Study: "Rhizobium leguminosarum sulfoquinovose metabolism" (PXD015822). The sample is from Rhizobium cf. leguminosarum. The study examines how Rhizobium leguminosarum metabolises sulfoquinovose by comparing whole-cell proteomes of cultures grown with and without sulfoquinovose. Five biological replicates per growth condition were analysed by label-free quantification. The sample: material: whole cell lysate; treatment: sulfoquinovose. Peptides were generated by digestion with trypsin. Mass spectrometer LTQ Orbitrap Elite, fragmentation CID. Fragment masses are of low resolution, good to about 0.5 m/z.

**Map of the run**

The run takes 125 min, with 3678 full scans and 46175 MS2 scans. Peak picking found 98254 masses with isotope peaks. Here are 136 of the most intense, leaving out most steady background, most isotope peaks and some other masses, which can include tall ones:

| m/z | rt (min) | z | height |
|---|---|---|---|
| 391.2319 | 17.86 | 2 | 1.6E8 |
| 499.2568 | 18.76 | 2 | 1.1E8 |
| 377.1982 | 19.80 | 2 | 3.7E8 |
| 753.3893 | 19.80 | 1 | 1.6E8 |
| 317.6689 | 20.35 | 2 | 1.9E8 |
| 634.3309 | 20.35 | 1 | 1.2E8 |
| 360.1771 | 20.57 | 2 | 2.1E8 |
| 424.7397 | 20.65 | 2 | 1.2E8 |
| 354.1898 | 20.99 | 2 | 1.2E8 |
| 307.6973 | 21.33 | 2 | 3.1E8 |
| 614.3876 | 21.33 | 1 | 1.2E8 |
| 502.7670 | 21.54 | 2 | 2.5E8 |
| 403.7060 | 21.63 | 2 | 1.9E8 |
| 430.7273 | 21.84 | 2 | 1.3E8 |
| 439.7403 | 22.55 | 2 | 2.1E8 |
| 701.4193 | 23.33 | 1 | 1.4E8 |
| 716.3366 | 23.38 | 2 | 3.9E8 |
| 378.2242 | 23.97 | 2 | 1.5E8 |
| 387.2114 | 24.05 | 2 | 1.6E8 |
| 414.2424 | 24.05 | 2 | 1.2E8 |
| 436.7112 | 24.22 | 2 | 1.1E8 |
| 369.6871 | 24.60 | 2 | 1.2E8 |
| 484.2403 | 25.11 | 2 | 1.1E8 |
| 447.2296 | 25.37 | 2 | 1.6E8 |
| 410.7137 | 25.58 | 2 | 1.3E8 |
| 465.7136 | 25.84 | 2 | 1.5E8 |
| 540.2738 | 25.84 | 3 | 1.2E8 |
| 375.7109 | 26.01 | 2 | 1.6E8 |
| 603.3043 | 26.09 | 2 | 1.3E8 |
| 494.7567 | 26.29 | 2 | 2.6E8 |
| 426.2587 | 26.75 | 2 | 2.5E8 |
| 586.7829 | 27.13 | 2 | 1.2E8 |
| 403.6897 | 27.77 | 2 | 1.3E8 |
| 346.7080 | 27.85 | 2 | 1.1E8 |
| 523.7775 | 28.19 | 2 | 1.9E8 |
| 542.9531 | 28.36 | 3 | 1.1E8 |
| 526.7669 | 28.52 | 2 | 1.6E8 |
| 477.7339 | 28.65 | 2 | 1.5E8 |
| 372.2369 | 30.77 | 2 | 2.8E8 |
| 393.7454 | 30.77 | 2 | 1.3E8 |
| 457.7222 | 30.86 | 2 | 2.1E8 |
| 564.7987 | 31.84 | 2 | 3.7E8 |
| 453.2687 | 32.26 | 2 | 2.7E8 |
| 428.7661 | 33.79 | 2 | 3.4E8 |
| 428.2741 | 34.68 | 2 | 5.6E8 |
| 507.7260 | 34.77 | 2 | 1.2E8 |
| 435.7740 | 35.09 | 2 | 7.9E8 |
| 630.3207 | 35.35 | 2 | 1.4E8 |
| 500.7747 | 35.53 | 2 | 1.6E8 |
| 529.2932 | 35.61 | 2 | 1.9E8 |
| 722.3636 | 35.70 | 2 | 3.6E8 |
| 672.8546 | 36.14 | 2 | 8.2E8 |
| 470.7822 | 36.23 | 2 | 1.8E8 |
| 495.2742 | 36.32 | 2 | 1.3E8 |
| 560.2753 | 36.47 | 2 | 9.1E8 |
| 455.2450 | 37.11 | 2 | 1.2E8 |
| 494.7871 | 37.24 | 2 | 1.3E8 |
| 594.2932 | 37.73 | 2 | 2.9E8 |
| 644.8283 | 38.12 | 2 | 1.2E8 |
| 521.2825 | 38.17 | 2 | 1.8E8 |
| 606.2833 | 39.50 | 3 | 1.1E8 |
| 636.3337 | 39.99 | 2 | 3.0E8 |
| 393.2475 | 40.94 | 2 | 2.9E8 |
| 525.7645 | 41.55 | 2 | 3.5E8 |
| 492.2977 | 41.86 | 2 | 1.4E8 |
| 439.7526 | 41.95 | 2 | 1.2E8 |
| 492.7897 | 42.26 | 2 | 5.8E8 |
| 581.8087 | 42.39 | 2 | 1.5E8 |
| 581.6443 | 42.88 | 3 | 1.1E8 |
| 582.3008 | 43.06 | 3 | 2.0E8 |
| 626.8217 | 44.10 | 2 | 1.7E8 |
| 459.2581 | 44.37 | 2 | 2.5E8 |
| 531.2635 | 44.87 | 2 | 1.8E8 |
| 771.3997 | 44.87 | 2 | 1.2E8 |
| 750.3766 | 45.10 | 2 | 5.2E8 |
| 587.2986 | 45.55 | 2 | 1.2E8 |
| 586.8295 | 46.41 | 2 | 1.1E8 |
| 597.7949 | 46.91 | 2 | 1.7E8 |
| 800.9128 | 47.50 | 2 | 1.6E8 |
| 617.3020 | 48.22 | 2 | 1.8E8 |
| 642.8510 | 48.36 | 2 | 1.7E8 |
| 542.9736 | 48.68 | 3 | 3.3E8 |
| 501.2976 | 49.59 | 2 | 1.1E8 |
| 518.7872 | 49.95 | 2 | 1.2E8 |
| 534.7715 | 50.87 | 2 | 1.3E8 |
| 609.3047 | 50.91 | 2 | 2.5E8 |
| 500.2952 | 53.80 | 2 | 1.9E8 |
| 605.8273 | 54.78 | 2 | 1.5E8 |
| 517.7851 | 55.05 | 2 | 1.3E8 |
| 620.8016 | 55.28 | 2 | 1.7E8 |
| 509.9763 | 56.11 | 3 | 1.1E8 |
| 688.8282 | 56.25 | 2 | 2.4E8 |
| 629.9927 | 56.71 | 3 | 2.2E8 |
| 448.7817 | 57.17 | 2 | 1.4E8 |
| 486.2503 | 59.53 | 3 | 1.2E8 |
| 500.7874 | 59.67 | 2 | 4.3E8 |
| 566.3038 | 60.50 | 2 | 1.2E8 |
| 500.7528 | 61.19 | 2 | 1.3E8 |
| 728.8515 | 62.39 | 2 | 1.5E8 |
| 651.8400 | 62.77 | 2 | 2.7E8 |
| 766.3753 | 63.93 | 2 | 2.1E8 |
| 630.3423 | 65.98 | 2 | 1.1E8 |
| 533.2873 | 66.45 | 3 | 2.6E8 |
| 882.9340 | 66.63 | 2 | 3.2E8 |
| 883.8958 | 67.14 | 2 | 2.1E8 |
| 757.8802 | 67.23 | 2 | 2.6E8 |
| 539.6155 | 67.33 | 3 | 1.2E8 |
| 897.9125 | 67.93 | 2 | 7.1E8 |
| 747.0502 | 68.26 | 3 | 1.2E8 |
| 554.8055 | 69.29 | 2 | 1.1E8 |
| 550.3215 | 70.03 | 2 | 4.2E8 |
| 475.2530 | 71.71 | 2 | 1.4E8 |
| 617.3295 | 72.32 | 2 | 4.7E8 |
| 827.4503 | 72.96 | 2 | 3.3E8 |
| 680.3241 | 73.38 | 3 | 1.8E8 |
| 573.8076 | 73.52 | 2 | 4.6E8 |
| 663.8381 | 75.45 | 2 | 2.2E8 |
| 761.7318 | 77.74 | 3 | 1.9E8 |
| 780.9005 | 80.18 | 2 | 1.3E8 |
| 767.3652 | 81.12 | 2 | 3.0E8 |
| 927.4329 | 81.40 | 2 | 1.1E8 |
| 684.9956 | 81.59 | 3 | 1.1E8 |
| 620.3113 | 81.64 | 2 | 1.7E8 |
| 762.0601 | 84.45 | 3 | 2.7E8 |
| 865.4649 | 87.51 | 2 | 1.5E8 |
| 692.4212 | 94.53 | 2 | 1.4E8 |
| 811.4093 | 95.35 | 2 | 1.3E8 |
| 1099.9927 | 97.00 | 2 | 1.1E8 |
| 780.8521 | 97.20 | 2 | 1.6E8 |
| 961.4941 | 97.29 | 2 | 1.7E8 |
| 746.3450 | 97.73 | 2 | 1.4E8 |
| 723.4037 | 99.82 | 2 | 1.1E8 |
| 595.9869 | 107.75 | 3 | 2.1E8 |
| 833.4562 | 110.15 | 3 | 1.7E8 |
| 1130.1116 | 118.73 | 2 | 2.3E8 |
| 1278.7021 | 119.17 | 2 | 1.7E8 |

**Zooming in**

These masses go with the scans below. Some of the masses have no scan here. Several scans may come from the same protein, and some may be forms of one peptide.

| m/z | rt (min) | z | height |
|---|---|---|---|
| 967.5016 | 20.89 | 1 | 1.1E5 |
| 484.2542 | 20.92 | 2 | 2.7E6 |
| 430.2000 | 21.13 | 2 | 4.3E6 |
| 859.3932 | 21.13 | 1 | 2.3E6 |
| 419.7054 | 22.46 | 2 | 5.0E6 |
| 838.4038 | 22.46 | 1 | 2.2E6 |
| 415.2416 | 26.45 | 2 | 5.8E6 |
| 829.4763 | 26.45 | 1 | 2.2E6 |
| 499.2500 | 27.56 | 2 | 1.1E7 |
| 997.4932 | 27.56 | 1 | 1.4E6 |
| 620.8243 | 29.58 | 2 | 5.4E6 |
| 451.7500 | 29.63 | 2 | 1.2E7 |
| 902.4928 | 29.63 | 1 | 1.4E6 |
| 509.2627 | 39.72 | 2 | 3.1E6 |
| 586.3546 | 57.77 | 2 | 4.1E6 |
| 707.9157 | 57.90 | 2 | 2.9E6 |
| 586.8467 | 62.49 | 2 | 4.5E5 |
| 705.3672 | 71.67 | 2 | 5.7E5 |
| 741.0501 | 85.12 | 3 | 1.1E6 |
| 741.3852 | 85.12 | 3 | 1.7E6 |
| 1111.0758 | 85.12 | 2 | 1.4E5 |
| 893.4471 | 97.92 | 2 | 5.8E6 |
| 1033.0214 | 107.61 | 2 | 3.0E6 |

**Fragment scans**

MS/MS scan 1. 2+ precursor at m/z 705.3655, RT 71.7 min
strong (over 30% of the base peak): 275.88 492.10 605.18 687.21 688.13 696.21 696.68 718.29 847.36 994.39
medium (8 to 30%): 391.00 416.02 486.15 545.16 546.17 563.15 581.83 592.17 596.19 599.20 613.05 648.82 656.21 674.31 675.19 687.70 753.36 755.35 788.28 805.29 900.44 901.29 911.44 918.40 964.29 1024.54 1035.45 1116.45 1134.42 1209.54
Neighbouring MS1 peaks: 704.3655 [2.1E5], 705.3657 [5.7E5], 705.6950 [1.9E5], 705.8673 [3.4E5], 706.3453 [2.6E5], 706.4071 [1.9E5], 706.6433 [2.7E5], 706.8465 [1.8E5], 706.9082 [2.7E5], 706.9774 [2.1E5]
Assignment: ISNTFELLTDTR
Certainty: secure
Fragment annotation: 275.88 = y2 | 391.00 = y3 | 492.10 = y4 | 605.18 = y5 | 718.29 = y6 | 847.36 = y7 | 994.39 = y8 | 1209.54 = y10 | 648.82 = y11 2+ | 416.02 = b4 | 563.15 = b5 | 805.29 = b7 | 918.40 = b8 | 1134.42 = b10 | 596.19 = y10-H2O 2+ | 545.16 = b5-H2O | 546.17 = b5-NH3 | 788.28 = b7-NH3 | 900.44 = b8-H2O | 1116.45 = b10-H2O | 696.21 = precursor-H2O 2+

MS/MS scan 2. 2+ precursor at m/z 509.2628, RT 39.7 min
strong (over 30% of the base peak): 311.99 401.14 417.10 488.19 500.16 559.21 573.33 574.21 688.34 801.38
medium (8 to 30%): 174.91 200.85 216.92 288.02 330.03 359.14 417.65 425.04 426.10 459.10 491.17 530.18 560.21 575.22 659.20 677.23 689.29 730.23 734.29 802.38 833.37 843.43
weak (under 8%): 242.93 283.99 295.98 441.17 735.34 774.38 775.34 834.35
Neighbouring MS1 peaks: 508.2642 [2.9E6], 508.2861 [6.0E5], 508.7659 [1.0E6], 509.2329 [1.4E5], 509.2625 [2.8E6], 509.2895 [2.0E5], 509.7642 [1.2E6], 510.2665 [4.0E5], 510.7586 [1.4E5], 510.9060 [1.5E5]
Assignment: DTIEAEALR
Certainty: secure
Fragment annotation: 174.91 = y1 | 288.02 = y2 | 359.14 = y3 | 488.19 = y4 | 559.21 = y5 | 688.34 = y6 | 801.38 = y7 | 401.14 = y7 2+ | 216.92 = b2 | 330.03 = b3 | 459.10 = b4 | 530.18 = b5 | 659.20 = b6 | 730.23 = b7 | 843.43 = b8 | 311.99 = b3-H2O | 441.17 = b4-H2O | 500.16 = precursor-H2O 2+ | 560.21 = y5 isotope | 689.29 = y6 isotope | 802.38 = y7 isotope

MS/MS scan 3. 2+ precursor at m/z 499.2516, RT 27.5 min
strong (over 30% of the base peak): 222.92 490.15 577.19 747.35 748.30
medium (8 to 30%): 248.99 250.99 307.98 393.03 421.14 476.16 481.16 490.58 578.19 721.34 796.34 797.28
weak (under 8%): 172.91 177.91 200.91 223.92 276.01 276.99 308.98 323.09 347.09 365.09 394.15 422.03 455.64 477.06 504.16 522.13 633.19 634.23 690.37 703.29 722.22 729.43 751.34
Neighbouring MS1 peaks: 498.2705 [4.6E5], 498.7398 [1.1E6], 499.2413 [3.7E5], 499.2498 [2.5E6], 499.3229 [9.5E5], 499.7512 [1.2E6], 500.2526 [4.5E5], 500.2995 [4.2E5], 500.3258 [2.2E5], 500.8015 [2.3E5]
Assignment: SYGLTEATR
Certainty: secure
Fragment annotation: 276.01 = y2 | 347.09 = y3 | 476.16 = y4 | 577.19 = y5 | 690.37 = y6 | 747.35 = y7 | 455.64 = y8 2+ | 250.99 = b2 | 307.98 = b3 | 421.14 = b4 | 522.13 = b5 | 722.22 = b7 | 729.43 = y7-H2O | 504.16 = b5-H2O | 633.19 = b6-H2O | 222.92 = a2 | 490.15 = precursor-H2O 2+ | 422.03 = b4 isotope | 477.06 = y4 isotope | 578.19 = y5 isotope | 748.30 = y7 isotope

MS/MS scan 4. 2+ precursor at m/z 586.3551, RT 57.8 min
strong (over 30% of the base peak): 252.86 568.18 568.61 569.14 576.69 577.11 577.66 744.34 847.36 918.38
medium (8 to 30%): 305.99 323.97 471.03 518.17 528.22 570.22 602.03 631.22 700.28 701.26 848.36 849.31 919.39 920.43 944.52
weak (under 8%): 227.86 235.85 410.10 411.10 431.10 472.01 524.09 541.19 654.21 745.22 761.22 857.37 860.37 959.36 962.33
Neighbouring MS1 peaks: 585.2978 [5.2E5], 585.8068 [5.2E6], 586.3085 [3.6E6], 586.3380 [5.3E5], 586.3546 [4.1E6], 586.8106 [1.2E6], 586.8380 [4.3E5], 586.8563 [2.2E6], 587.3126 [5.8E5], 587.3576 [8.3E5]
Assignment: INSILLSVNAK
Certainty: secure
Fragment annotation: 431.10 = y4 | 518.17 = y5 | 631.22 = y6 | 744.34 = y7 | 857.37 = y8 | 944.52 = y9 | 227.86 = b2 | 541.19 = b5 | 654.21 = b6 | 410.10 = b4-H2O | 411.10 = b4-NH3 | 524.09 = b5-NH3 | 577.11 = precursor-H2O 2+ | 745.22 = y7 isotope

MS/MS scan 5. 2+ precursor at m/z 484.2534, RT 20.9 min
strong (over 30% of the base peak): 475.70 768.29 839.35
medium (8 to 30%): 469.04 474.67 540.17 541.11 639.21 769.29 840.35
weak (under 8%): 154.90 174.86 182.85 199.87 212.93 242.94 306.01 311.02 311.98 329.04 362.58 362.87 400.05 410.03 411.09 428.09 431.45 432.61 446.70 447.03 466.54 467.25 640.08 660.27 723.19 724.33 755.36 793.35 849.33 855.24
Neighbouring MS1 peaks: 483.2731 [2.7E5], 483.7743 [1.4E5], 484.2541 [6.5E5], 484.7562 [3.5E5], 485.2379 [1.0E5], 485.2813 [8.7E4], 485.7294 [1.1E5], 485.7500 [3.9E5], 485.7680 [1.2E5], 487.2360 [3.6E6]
Assignment: KAEVAYMR
Certainty: secure
Fragment annotation: 306.01 = y2 | 469.04 = y3 | 540.17 = y4 | 639.21 = y5 | 768.29 = y6 | 839.35 = y7 | 329.04 = b3 | 428.09 = b4 | 793.35 = b7 | 311.02 = b3-H2O | 411.09 = b4-NH3 | 541.11 = y4 isotope | 640.08 = y5 isotope | 769.29 = y6 isotope | 840.35 = y7 isotope

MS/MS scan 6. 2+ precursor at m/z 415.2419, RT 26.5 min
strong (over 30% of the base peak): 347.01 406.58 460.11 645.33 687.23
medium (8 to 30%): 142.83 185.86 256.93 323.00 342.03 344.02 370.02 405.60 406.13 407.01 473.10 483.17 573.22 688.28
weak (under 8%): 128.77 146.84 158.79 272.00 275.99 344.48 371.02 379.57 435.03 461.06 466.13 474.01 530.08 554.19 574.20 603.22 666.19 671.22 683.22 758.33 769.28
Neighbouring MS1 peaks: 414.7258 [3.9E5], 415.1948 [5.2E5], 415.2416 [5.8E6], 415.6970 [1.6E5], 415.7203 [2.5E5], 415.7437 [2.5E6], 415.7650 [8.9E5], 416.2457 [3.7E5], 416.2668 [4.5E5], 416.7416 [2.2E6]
Assignment: AANLLAEK
Certainty: secure
Fragment annotation: 146.84 = y1 | 275.99 = y2 | 347.01 = y3 | 460.11 = y4 | 573.22 = y5 | 687.23 = y6 | 344.02 = y6 2+ | 758.33 = y7 | 379.57 = y7 2+ | 142.83 = b2 | 256.93 = b3 | 370.02 = b4 | 483.17 = b5 | 554.19 = b6 | 683.22 = b7 | 466.13 = b5-NH3 | 666.19 = b7-NH3 | 342.03 = a4 | 406.13 = precursor-H2O 2+ | 371.02 = b4 isotope | 461.06 = y4 isotope | 574.20 = y5 isotope | 688.28 = y6 isotope

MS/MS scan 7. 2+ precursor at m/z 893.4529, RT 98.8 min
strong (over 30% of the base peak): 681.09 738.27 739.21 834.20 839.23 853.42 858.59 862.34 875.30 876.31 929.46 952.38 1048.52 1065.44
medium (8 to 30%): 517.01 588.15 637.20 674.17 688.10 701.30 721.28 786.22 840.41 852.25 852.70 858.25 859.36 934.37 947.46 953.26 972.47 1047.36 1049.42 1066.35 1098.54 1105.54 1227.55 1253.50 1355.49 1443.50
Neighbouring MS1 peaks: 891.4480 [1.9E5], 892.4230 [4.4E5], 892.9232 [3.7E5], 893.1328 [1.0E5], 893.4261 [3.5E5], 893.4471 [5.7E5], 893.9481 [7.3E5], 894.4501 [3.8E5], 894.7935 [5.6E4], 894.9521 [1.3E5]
Assignment: YVTDLEILTGFETER
Certainty: probable
Fragment annotation: 681.09 = y5 | 738.27 = y6 | 839.23 = y7 | 952.38 = y8 | 1065.44 = y9 | 721.28 = b6 | 834.20 = b7 | 947.46 = b8 | 1048.52 = b9 | 1105.54 = b10 | 934.37 = y8-H2O | 1047.36 = y9-H2O | 929.46 = b8-H2O | 739.21 = y6 isotope | 840.41 = y7 isotope | 953.26 = y8 isotope | 1049.42 = b9 isotope | 1066.35 = y9 isotope

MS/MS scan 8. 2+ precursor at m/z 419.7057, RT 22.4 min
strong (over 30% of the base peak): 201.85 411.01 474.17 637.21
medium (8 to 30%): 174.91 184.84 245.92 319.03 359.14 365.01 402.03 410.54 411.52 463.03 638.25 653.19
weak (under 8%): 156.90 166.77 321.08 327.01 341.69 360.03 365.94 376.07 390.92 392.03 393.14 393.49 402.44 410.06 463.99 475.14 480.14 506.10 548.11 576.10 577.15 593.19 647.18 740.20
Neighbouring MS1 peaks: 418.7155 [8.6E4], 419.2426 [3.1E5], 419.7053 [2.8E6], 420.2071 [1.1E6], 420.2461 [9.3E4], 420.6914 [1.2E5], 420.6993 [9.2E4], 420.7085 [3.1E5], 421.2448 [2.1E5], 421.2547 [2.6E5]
Assignment: SNYDIAR
Certainty: secure
Fragment annotation: 174.91 = y1 | 245.92 = y2 | 359.14 = y3 | 474.17 = y4 | 637.21 = y5 | 319.03 = y5 2+ | 376.07 = y6 2+ | 201.85 = b2 | 365.01 = b3 | 480.14 = b4 | 593.19 = b5 | 156.90 = y1-H2O | 184.84 = b2-NH3 | 463.03 = b4-NH3 | 576.10 = b5-NH3 | 647.18 = b6-NH3 | 411.01 = precursor-H2O 2+ | 360.03 = y3 isotope | 365.94 = b3 isotope | 463.99 = b4-NH3 isotope | 475.14 = y4 isotope | 638.25 = y5 isotope

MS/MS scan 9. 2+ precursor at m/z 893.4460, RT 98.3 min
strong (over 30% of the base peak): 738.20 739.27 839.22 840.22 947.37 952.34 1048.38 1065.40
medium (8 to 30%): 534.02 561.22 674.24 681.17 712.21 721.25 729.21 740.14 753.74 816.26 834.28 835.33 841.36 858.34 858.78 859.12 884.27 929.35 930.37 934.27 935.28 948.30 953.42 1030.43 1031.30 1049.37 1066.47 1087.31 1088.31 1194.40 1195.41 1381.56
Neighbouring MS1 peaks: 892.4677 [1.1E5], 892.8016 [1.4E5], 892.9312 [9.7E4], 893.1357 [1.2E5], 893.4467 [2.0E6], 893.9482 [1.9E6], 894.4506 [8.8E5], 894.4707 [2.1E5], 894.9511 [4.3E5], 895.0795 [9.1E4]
Same precursor as scan 7. Recurring here: that scan's b7, b8, b9, y5, y6, y7, y8 and y9.
Assignment: YVTDLEILTGFETER
Certainty: secure
Fragment annotation: 534.02 = y4 | 681.17 = y5 | 738.20 = y6 | 839.22 = y7 | 952.34 = y8 | 1065.40 = y9 | 1194.40 = y10 | 721.25 = b6 | 834.28 = b7 | 947.37 = b8 | 1048.38 = b9 | 1381.56 = b12 | 816.26 = b7-H2O | 929.35 = b8-H2O | 1030.43 = b9-H2O | 884.27 = precursor-H2O 2+ | 739.27 = y6 isotope | 835.33 = b7 isotope | 840.22 = y7 isotope | 930.37 = b8-H2O isotope | 948.30 = b8 isotope | 953.42 = y8 isotope | 1031.30 = b9-H2O isotope | 1049.37 = b9 isotope | 1066.47 = y9 isotope | 1195.41 = y10 isotope

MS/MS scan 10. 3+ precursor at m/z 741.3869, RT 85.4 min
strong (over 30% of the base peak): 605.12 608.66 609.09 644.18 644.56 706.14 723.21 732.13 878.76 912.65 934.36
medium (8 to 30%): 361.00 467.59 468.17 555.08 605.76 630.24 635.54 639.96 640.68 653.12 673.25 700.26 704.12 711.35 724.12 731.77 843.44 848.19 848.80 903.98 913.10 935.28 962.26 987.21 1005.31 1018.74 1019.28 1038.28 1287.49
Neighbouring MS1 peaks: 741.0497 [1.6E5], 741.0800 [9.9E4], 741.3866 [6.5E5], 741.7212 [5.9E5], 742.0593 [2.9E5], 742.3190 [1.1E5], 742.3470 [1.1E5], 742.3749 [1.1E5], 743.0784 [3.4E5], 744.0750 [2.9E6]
Assignment: RDFWLAEANLAPAIYGGGATK selected as M+1
Certainty: favoured
Fragment annotation: 653.12 = y7 | 934.36 = y10 | 467.59 = y10 2+ | 1005.31 = y11 | 605.12 = b4 | 608.66 = b10 2+ | 1287.49 = b11 | 644.18 = b11 2+ | 1038.28 = b20 2+ | 700.26 = b5-H2O | 935.28 = y10 isotope

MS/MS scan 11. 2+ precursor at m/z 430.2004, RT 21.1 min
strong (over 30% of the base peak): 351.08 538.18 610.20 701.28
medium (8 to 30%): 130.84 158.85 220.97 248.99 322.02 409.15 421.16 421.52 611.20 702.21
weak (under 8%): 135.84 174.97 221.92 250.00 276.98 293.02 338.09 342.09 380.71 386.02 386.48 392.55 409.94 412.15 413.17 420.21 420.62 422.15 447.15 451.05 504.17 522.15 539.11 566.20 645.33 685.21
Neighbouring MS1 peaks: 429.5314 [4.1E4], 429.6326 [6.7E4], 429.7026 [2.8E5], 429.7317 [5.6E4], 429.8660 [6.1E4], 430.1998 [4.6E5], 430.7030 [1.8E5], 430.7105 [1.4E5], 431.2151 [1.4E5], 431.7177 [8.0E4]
Assignment: SAYEAYR
Certainty: secure
Fragment annotation: 174.97 = y1 | 338.09 = y2 | 409.15 = y3 | 538.18 = y4 | 701.28 = y5 | 351.08 = y5 2+ | 158.85 = b2 | 322.02 = b3 | 451.05 = b4 | 522.15 = b5 | 685.21 = b6 | 504.17 = b5-H2O | 421.16 = precursor-H2O 2+ | 539.11 = y4 isotope | 702.21 = y5 isotope

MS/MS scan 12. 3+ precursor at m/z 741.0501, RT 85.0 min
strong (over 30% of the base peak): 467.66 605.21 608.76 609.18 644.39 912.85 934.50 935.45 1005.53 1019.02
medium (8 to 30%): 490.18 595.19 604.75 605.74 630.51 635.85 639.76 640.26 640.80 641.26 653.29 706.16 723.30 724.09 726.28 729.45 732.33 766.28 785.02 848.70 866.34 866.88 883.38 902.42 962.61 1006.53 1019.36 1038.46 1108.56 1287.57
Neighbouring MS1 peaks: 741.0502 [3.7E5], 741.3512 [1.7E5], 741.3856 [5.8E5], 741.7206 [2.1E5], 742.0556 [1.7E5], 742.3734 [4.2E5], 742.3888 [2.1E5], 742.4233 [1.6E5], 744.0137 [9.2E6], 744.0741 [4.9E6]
Assignment: RDFWLAEANLAPAIYGGGATK
Certainty: probable
Fragment annotation: 490.18 = y6 | 653.29 = y7 | 766.28 = y8 | 934.50 = y10 | 467.66 = y10 2+ | 1005.53 = y11 | 902.42 = y18 2+ | 605.21 = b4 | 608.76 = b10 2+ | 1287.57 = b11 | 644.39 = b11 2+ | 785.02 = b14 2+ | 866.34 = b15 2+ | 1038.46 = b20 2+ | 935.45 = y10 isotope | 1006.53 = y11 isotope

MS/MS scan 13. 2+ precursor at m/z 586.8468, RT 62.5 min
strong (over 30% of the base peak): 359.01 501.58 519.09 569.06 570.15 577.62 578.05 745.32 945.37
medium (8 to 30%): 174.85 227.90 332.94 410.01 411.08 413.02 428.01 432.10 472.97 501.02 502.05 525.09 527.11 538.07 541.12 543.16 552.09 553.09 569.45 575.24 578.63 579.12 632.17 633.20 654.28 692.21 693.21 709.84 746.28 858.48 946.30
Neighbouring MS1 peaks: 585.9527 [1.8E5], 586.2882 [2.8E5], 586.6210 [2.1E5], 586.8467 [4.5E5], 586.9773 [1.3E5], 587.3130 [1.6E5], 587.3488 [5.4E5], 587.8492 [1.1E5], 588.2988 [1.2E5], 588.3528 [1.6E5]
Relative to scan 4, this peptide measures about 0.98 Da heavier. Recurring here: that scan's b2, b5 and b6.
Assignment: INSILLSVN[Deamidated]AK
Certainty: probable
Fragment annotation: 332.94 = y3 | 432.10 = y4 | 519.09 = y5 | 632.17 = y6 | 745.32 = y7 | 858.48 = y8 | 945.37 = y9 | 227.90 = b2 | 428.01 = b4 | 541.12 = b5 | 654.28 = b6 | 502.05 = y5-NH3 | 410.01 = b4-H2O | 577.62 = precursor-H2O 2+ | 746.28 = y7 isotope | 946.30 = y9 isotope

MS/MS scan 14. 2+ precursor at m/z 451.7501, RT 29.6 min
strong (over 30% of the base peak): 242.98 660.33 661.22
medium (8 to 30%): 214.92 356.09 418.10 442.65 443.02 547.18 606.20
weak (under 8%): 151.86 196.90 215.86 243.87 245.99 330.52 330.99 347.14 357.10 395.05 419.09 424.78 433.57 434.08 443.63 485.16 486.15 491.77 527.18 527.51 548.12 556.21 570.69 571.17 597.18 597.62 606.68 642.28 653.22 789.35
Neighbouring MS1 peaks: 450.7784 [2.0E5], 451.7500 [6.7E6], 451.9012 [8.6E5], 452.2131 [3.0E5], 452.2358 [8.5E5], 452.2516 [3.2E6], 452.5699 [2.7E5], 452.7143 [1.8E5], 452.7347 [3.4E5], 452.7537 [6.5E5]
Assignment: LELEATAR
Certainty: secure
Fragment annotation: 245.99 = y2 | 347.14 = y3 | 418.10 = y4 | 547.18 = y5 | 660.33 = y6 | 789.35 = y7 | 242.98 = b2 | 356.09 = b3 | 485.16 = b4 | 556.21 = b5 | 642.28 = y6-H2O | 214.92 = a2 | 442.65 = precursor-H2O 2+ | 357.10 = b3 isotope | 419.09 = y4 isotope | 486.15 = b4 isotope | 548.12 = y5 isotope | 661.22 = y6 isotope

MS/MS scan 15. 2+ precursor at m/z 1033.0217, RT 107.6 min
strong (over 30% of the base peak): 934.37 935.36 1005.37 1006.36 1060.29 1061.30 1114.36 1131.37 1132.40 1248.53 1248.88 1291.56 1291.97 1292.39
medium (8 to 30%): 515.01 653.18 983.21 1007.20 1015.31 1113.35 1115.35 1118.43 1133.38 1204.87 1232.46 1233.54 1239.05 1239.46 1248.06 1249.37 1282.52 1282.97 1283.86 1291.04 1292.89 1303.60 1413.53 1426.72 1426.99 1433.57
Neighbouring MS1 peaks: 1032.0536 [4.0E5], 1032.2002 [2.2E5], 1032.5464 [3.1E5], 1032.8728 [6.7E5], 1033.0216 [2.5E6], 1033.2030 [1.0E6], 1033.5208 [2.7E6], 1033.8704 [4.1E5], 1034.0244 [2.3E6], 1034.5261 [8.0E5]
Relative to scan 12, the neutral mass is about 156.10 Da lighter. The peaks in common include that scan's y7, y10 and y11. Moved by the same mass: scan 12's b11 to 1131.37 (b10 here).
Assignment: DFWLAEANLAPAIYGGGATK
Certainty: probable
Fragment annotation: 653.18 = y7 | 934.37 = y10 | 1005.37 = y11 | 1118.43 = y12 | 1232.46 = y13 | 1303.60 = y14 | 1060.29 = b9 | 1131.37 = b10 | 1113.35 = b10-H2O | 1114.36 = b10-NH3 | 1282.52 = b12-NH3 | 935.36 = y10 isotope | 1006.36 = y11 isotope | 1115.35 = b10-NH3 isotope | 1132.40 = b10 isotope

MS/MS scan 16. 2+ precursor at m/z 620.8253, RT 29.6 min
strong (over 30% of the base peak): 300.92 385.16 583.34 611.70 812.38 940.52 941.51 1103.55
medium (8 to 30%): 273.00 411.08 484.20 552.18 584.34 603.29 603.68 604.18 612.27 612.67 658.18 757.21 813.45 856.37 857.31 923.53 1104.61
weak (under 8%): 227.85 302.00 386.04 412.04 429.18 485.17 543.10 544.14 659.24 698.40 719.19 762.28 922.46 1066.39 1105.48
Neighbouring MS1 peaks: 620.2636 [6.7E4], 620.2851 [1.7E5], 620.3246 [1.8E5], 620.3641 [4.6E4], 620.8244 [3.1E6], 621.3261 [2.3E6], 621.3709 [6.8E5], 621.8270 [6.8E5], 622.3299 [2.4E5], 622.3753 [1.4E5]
Assignment: HYQNDVVPLR
Certainty: secure
Fragment annotation: 385.16 = y3 | 484.20 = y4 | 583.34 = y5 | 698.40 = y6 | 812.38 = y7 | 940.52 = y8 | 1103.55 = y9 | 552.18 = y9 2+ | 300.92 = b2 | 429.18 = b3 | 543.10 = b4 | 658.18 = b5 | 757.21 = b6 | 856.37 = b7 | 1066.39 = b9 | 922.46 = y8-H2O | 411.08 = b3-H2O | 273.00 = a2 | 611.70 = precursor-H2O 2+ | 386.04 = y3 isotope | 584.34 = y5 isotope | 659.24 = b5 isotope | 813.45 = y7 isotope | 857.31 = b7 isotope | 941.51 = y8 isotope | 1104.61 = y9 isotope

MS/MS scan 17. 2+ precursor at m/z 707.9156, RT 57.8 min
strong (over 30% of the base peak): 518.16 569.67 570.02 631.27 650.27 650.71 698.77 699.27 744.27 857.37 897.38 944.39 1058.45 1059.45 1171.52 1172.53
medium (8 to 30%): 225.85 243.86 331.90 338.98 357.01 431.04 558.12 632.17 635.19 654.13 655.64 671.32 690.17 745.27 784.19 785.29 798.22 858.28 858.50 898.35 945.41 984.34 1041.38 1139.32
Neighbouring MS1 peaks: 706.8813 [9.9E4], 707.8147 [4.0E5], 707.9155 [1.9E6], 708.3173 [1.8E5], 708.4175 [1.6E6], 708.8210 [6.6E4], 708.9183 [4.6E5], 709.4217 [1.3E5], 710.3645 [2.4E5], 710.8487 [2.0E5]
Compared with scan 4, this peptide measures about 243.12 Da heavier. Recurring here: scan 4's y4, y5, y6, y7, y8 and y9. Moved by the same mass: that scan's b5 to 784.19 (b7 here), b6 to 897.38 (b8 here).
Assignment: DKINSILLSVNAK
Certainty: secure
Fragment annotation: 331.90 = y3 | 431.04 = y4 | 518.16 = y5 | 631.27 = y6 | 744.27 = y7 | 857.37 = y8 | 944.39 = y9 | 1058.45 = y10 | 1171.52 = y11 | 650.27 = y12 2+ | 243.86 = b2 | 357.01 = b3 | 558.12 = b5 | 671.32 = b6 | 784.19 = b7 | 897.38 = b8 | 984.34 = b9 | 1041.38 = y10-NH3 | 225.85 = b2-H2O | 338.98 = b3-H2O | 654.13 = b6-NH3 | 698.77 = precursor-H2O 2+ | 632.17 = y6 isotope | 745.27 = y7 isotope | 785.29 = b7 isotope | 858.28 = y8 isotope | 898.35 = b8 isotope | 945.41 = y9 isotope | 1059.45 = y10 isotope | 1172.53 = y11 isotope

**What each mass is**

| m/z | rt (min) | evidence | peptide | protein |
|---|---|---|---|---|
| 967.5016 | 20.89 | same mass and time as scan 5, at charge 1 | KAEVAYMR | TolC family protein (A0A7Y2R9Q6) |
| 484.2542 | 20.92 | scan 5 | KAEVAYMR | TolC family protein (A0A7Y2R9Q6) |
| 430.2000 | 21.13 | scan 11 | SAYEAYR | TolC family protein (A0A7Y2R9Q6) |
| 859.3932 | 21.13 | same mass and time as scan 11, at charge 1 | SAYEAYR | TolC family protein (A0A7Y2R9Q6) |
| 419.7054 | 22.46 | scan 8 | SNYDIAR | TolC family protein (A0A7Y2R9Q6) |
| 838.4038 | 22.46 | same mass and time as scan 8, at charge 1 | SNYDIAR | TolC family protein (A0A7Y2R9Q6) |
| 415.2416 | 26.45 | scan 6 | AANLLAEK | TolC family protein (A0A7Y2R9Q6) |
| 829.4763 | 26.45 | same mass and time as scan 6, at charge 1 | AANLLAEK | TolC family protein (A0A7Y2R9Q6) |
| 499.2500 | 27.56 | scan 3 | SYGLTEATR | TolC family protein (A0A7Y2R9Q6) |
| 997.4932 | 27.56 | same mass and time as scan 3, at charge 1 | SYGLTEATR | TolC family protein (A0A7Y2R9Q6) |
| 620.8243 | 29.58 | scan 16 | HYQNDVVPLR | TolC family protein (A0A7Y2R9Q6) |
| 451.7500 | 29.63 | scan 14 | LELEATAR | TolC family protein (A0A7Y2R9Q6) |
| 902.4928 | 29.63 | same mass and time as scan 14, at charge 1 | LELEATAR | TolC family protein (A0A7Y2R9Q6) |
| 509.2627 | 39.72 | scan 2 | DTIEAEALR | TolC family protein (A0A7Y2R9Q6) |
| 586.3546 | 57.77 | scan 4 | INSILLSVNAK | TolC family protein (A0A7Y2R9Q6) |
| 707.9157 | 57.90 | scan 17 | DKINSILLSVNAK | TolC family protein (A0A7Y2R9Q6) |
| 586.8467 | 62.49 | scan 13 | INSILLSVN[Deamidated]AK | TolC family protein (A0A7Y2R9Q6) |
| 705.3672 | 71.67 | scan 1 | ISNTFELLTDTR | TolC family protein (A0A7Y2R9Q6) |
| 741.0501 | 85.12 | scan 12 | RDFWLAEANLAPAIYGGGATK | TolC family protein (A0A7Y2R9Q6) |
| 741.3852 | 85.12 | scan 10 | RDFWLAEANLAPAIYGGGATK selected as M+1 (uncertain) | TolC family protein (A0A7Y2R9Q6), if the peptide is right |
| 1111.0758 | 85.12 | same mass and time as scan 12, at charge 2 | RDFWLAEANLAPAIYGGGATK | TolC family protein (A0A7Y2R9Q6) |
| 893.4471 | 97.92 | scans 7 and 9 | YVTDLEILTGFETER | TolC family protein (A0A7Y2R9Q6) |
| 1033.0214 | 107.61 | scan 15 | DFWLAEANLAPAIYGGGATK | TolC family protein (A0A7Y2R9Q6) |

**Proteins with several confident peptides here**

- Scans 1, 2, 3, 4, 5, 6, 7, 8, 9, 11, 12, 13, 14, 15, 16 and 17: 14 peptides of TolC family protein (HLI17_27485, A0A7Y2R9Q6, Rhizobium laguerreae). These scans cover residues 279-287, 297-328, 361-376, 386-409 and 424-469 of its 488 residues. Scan 10 may belong here too.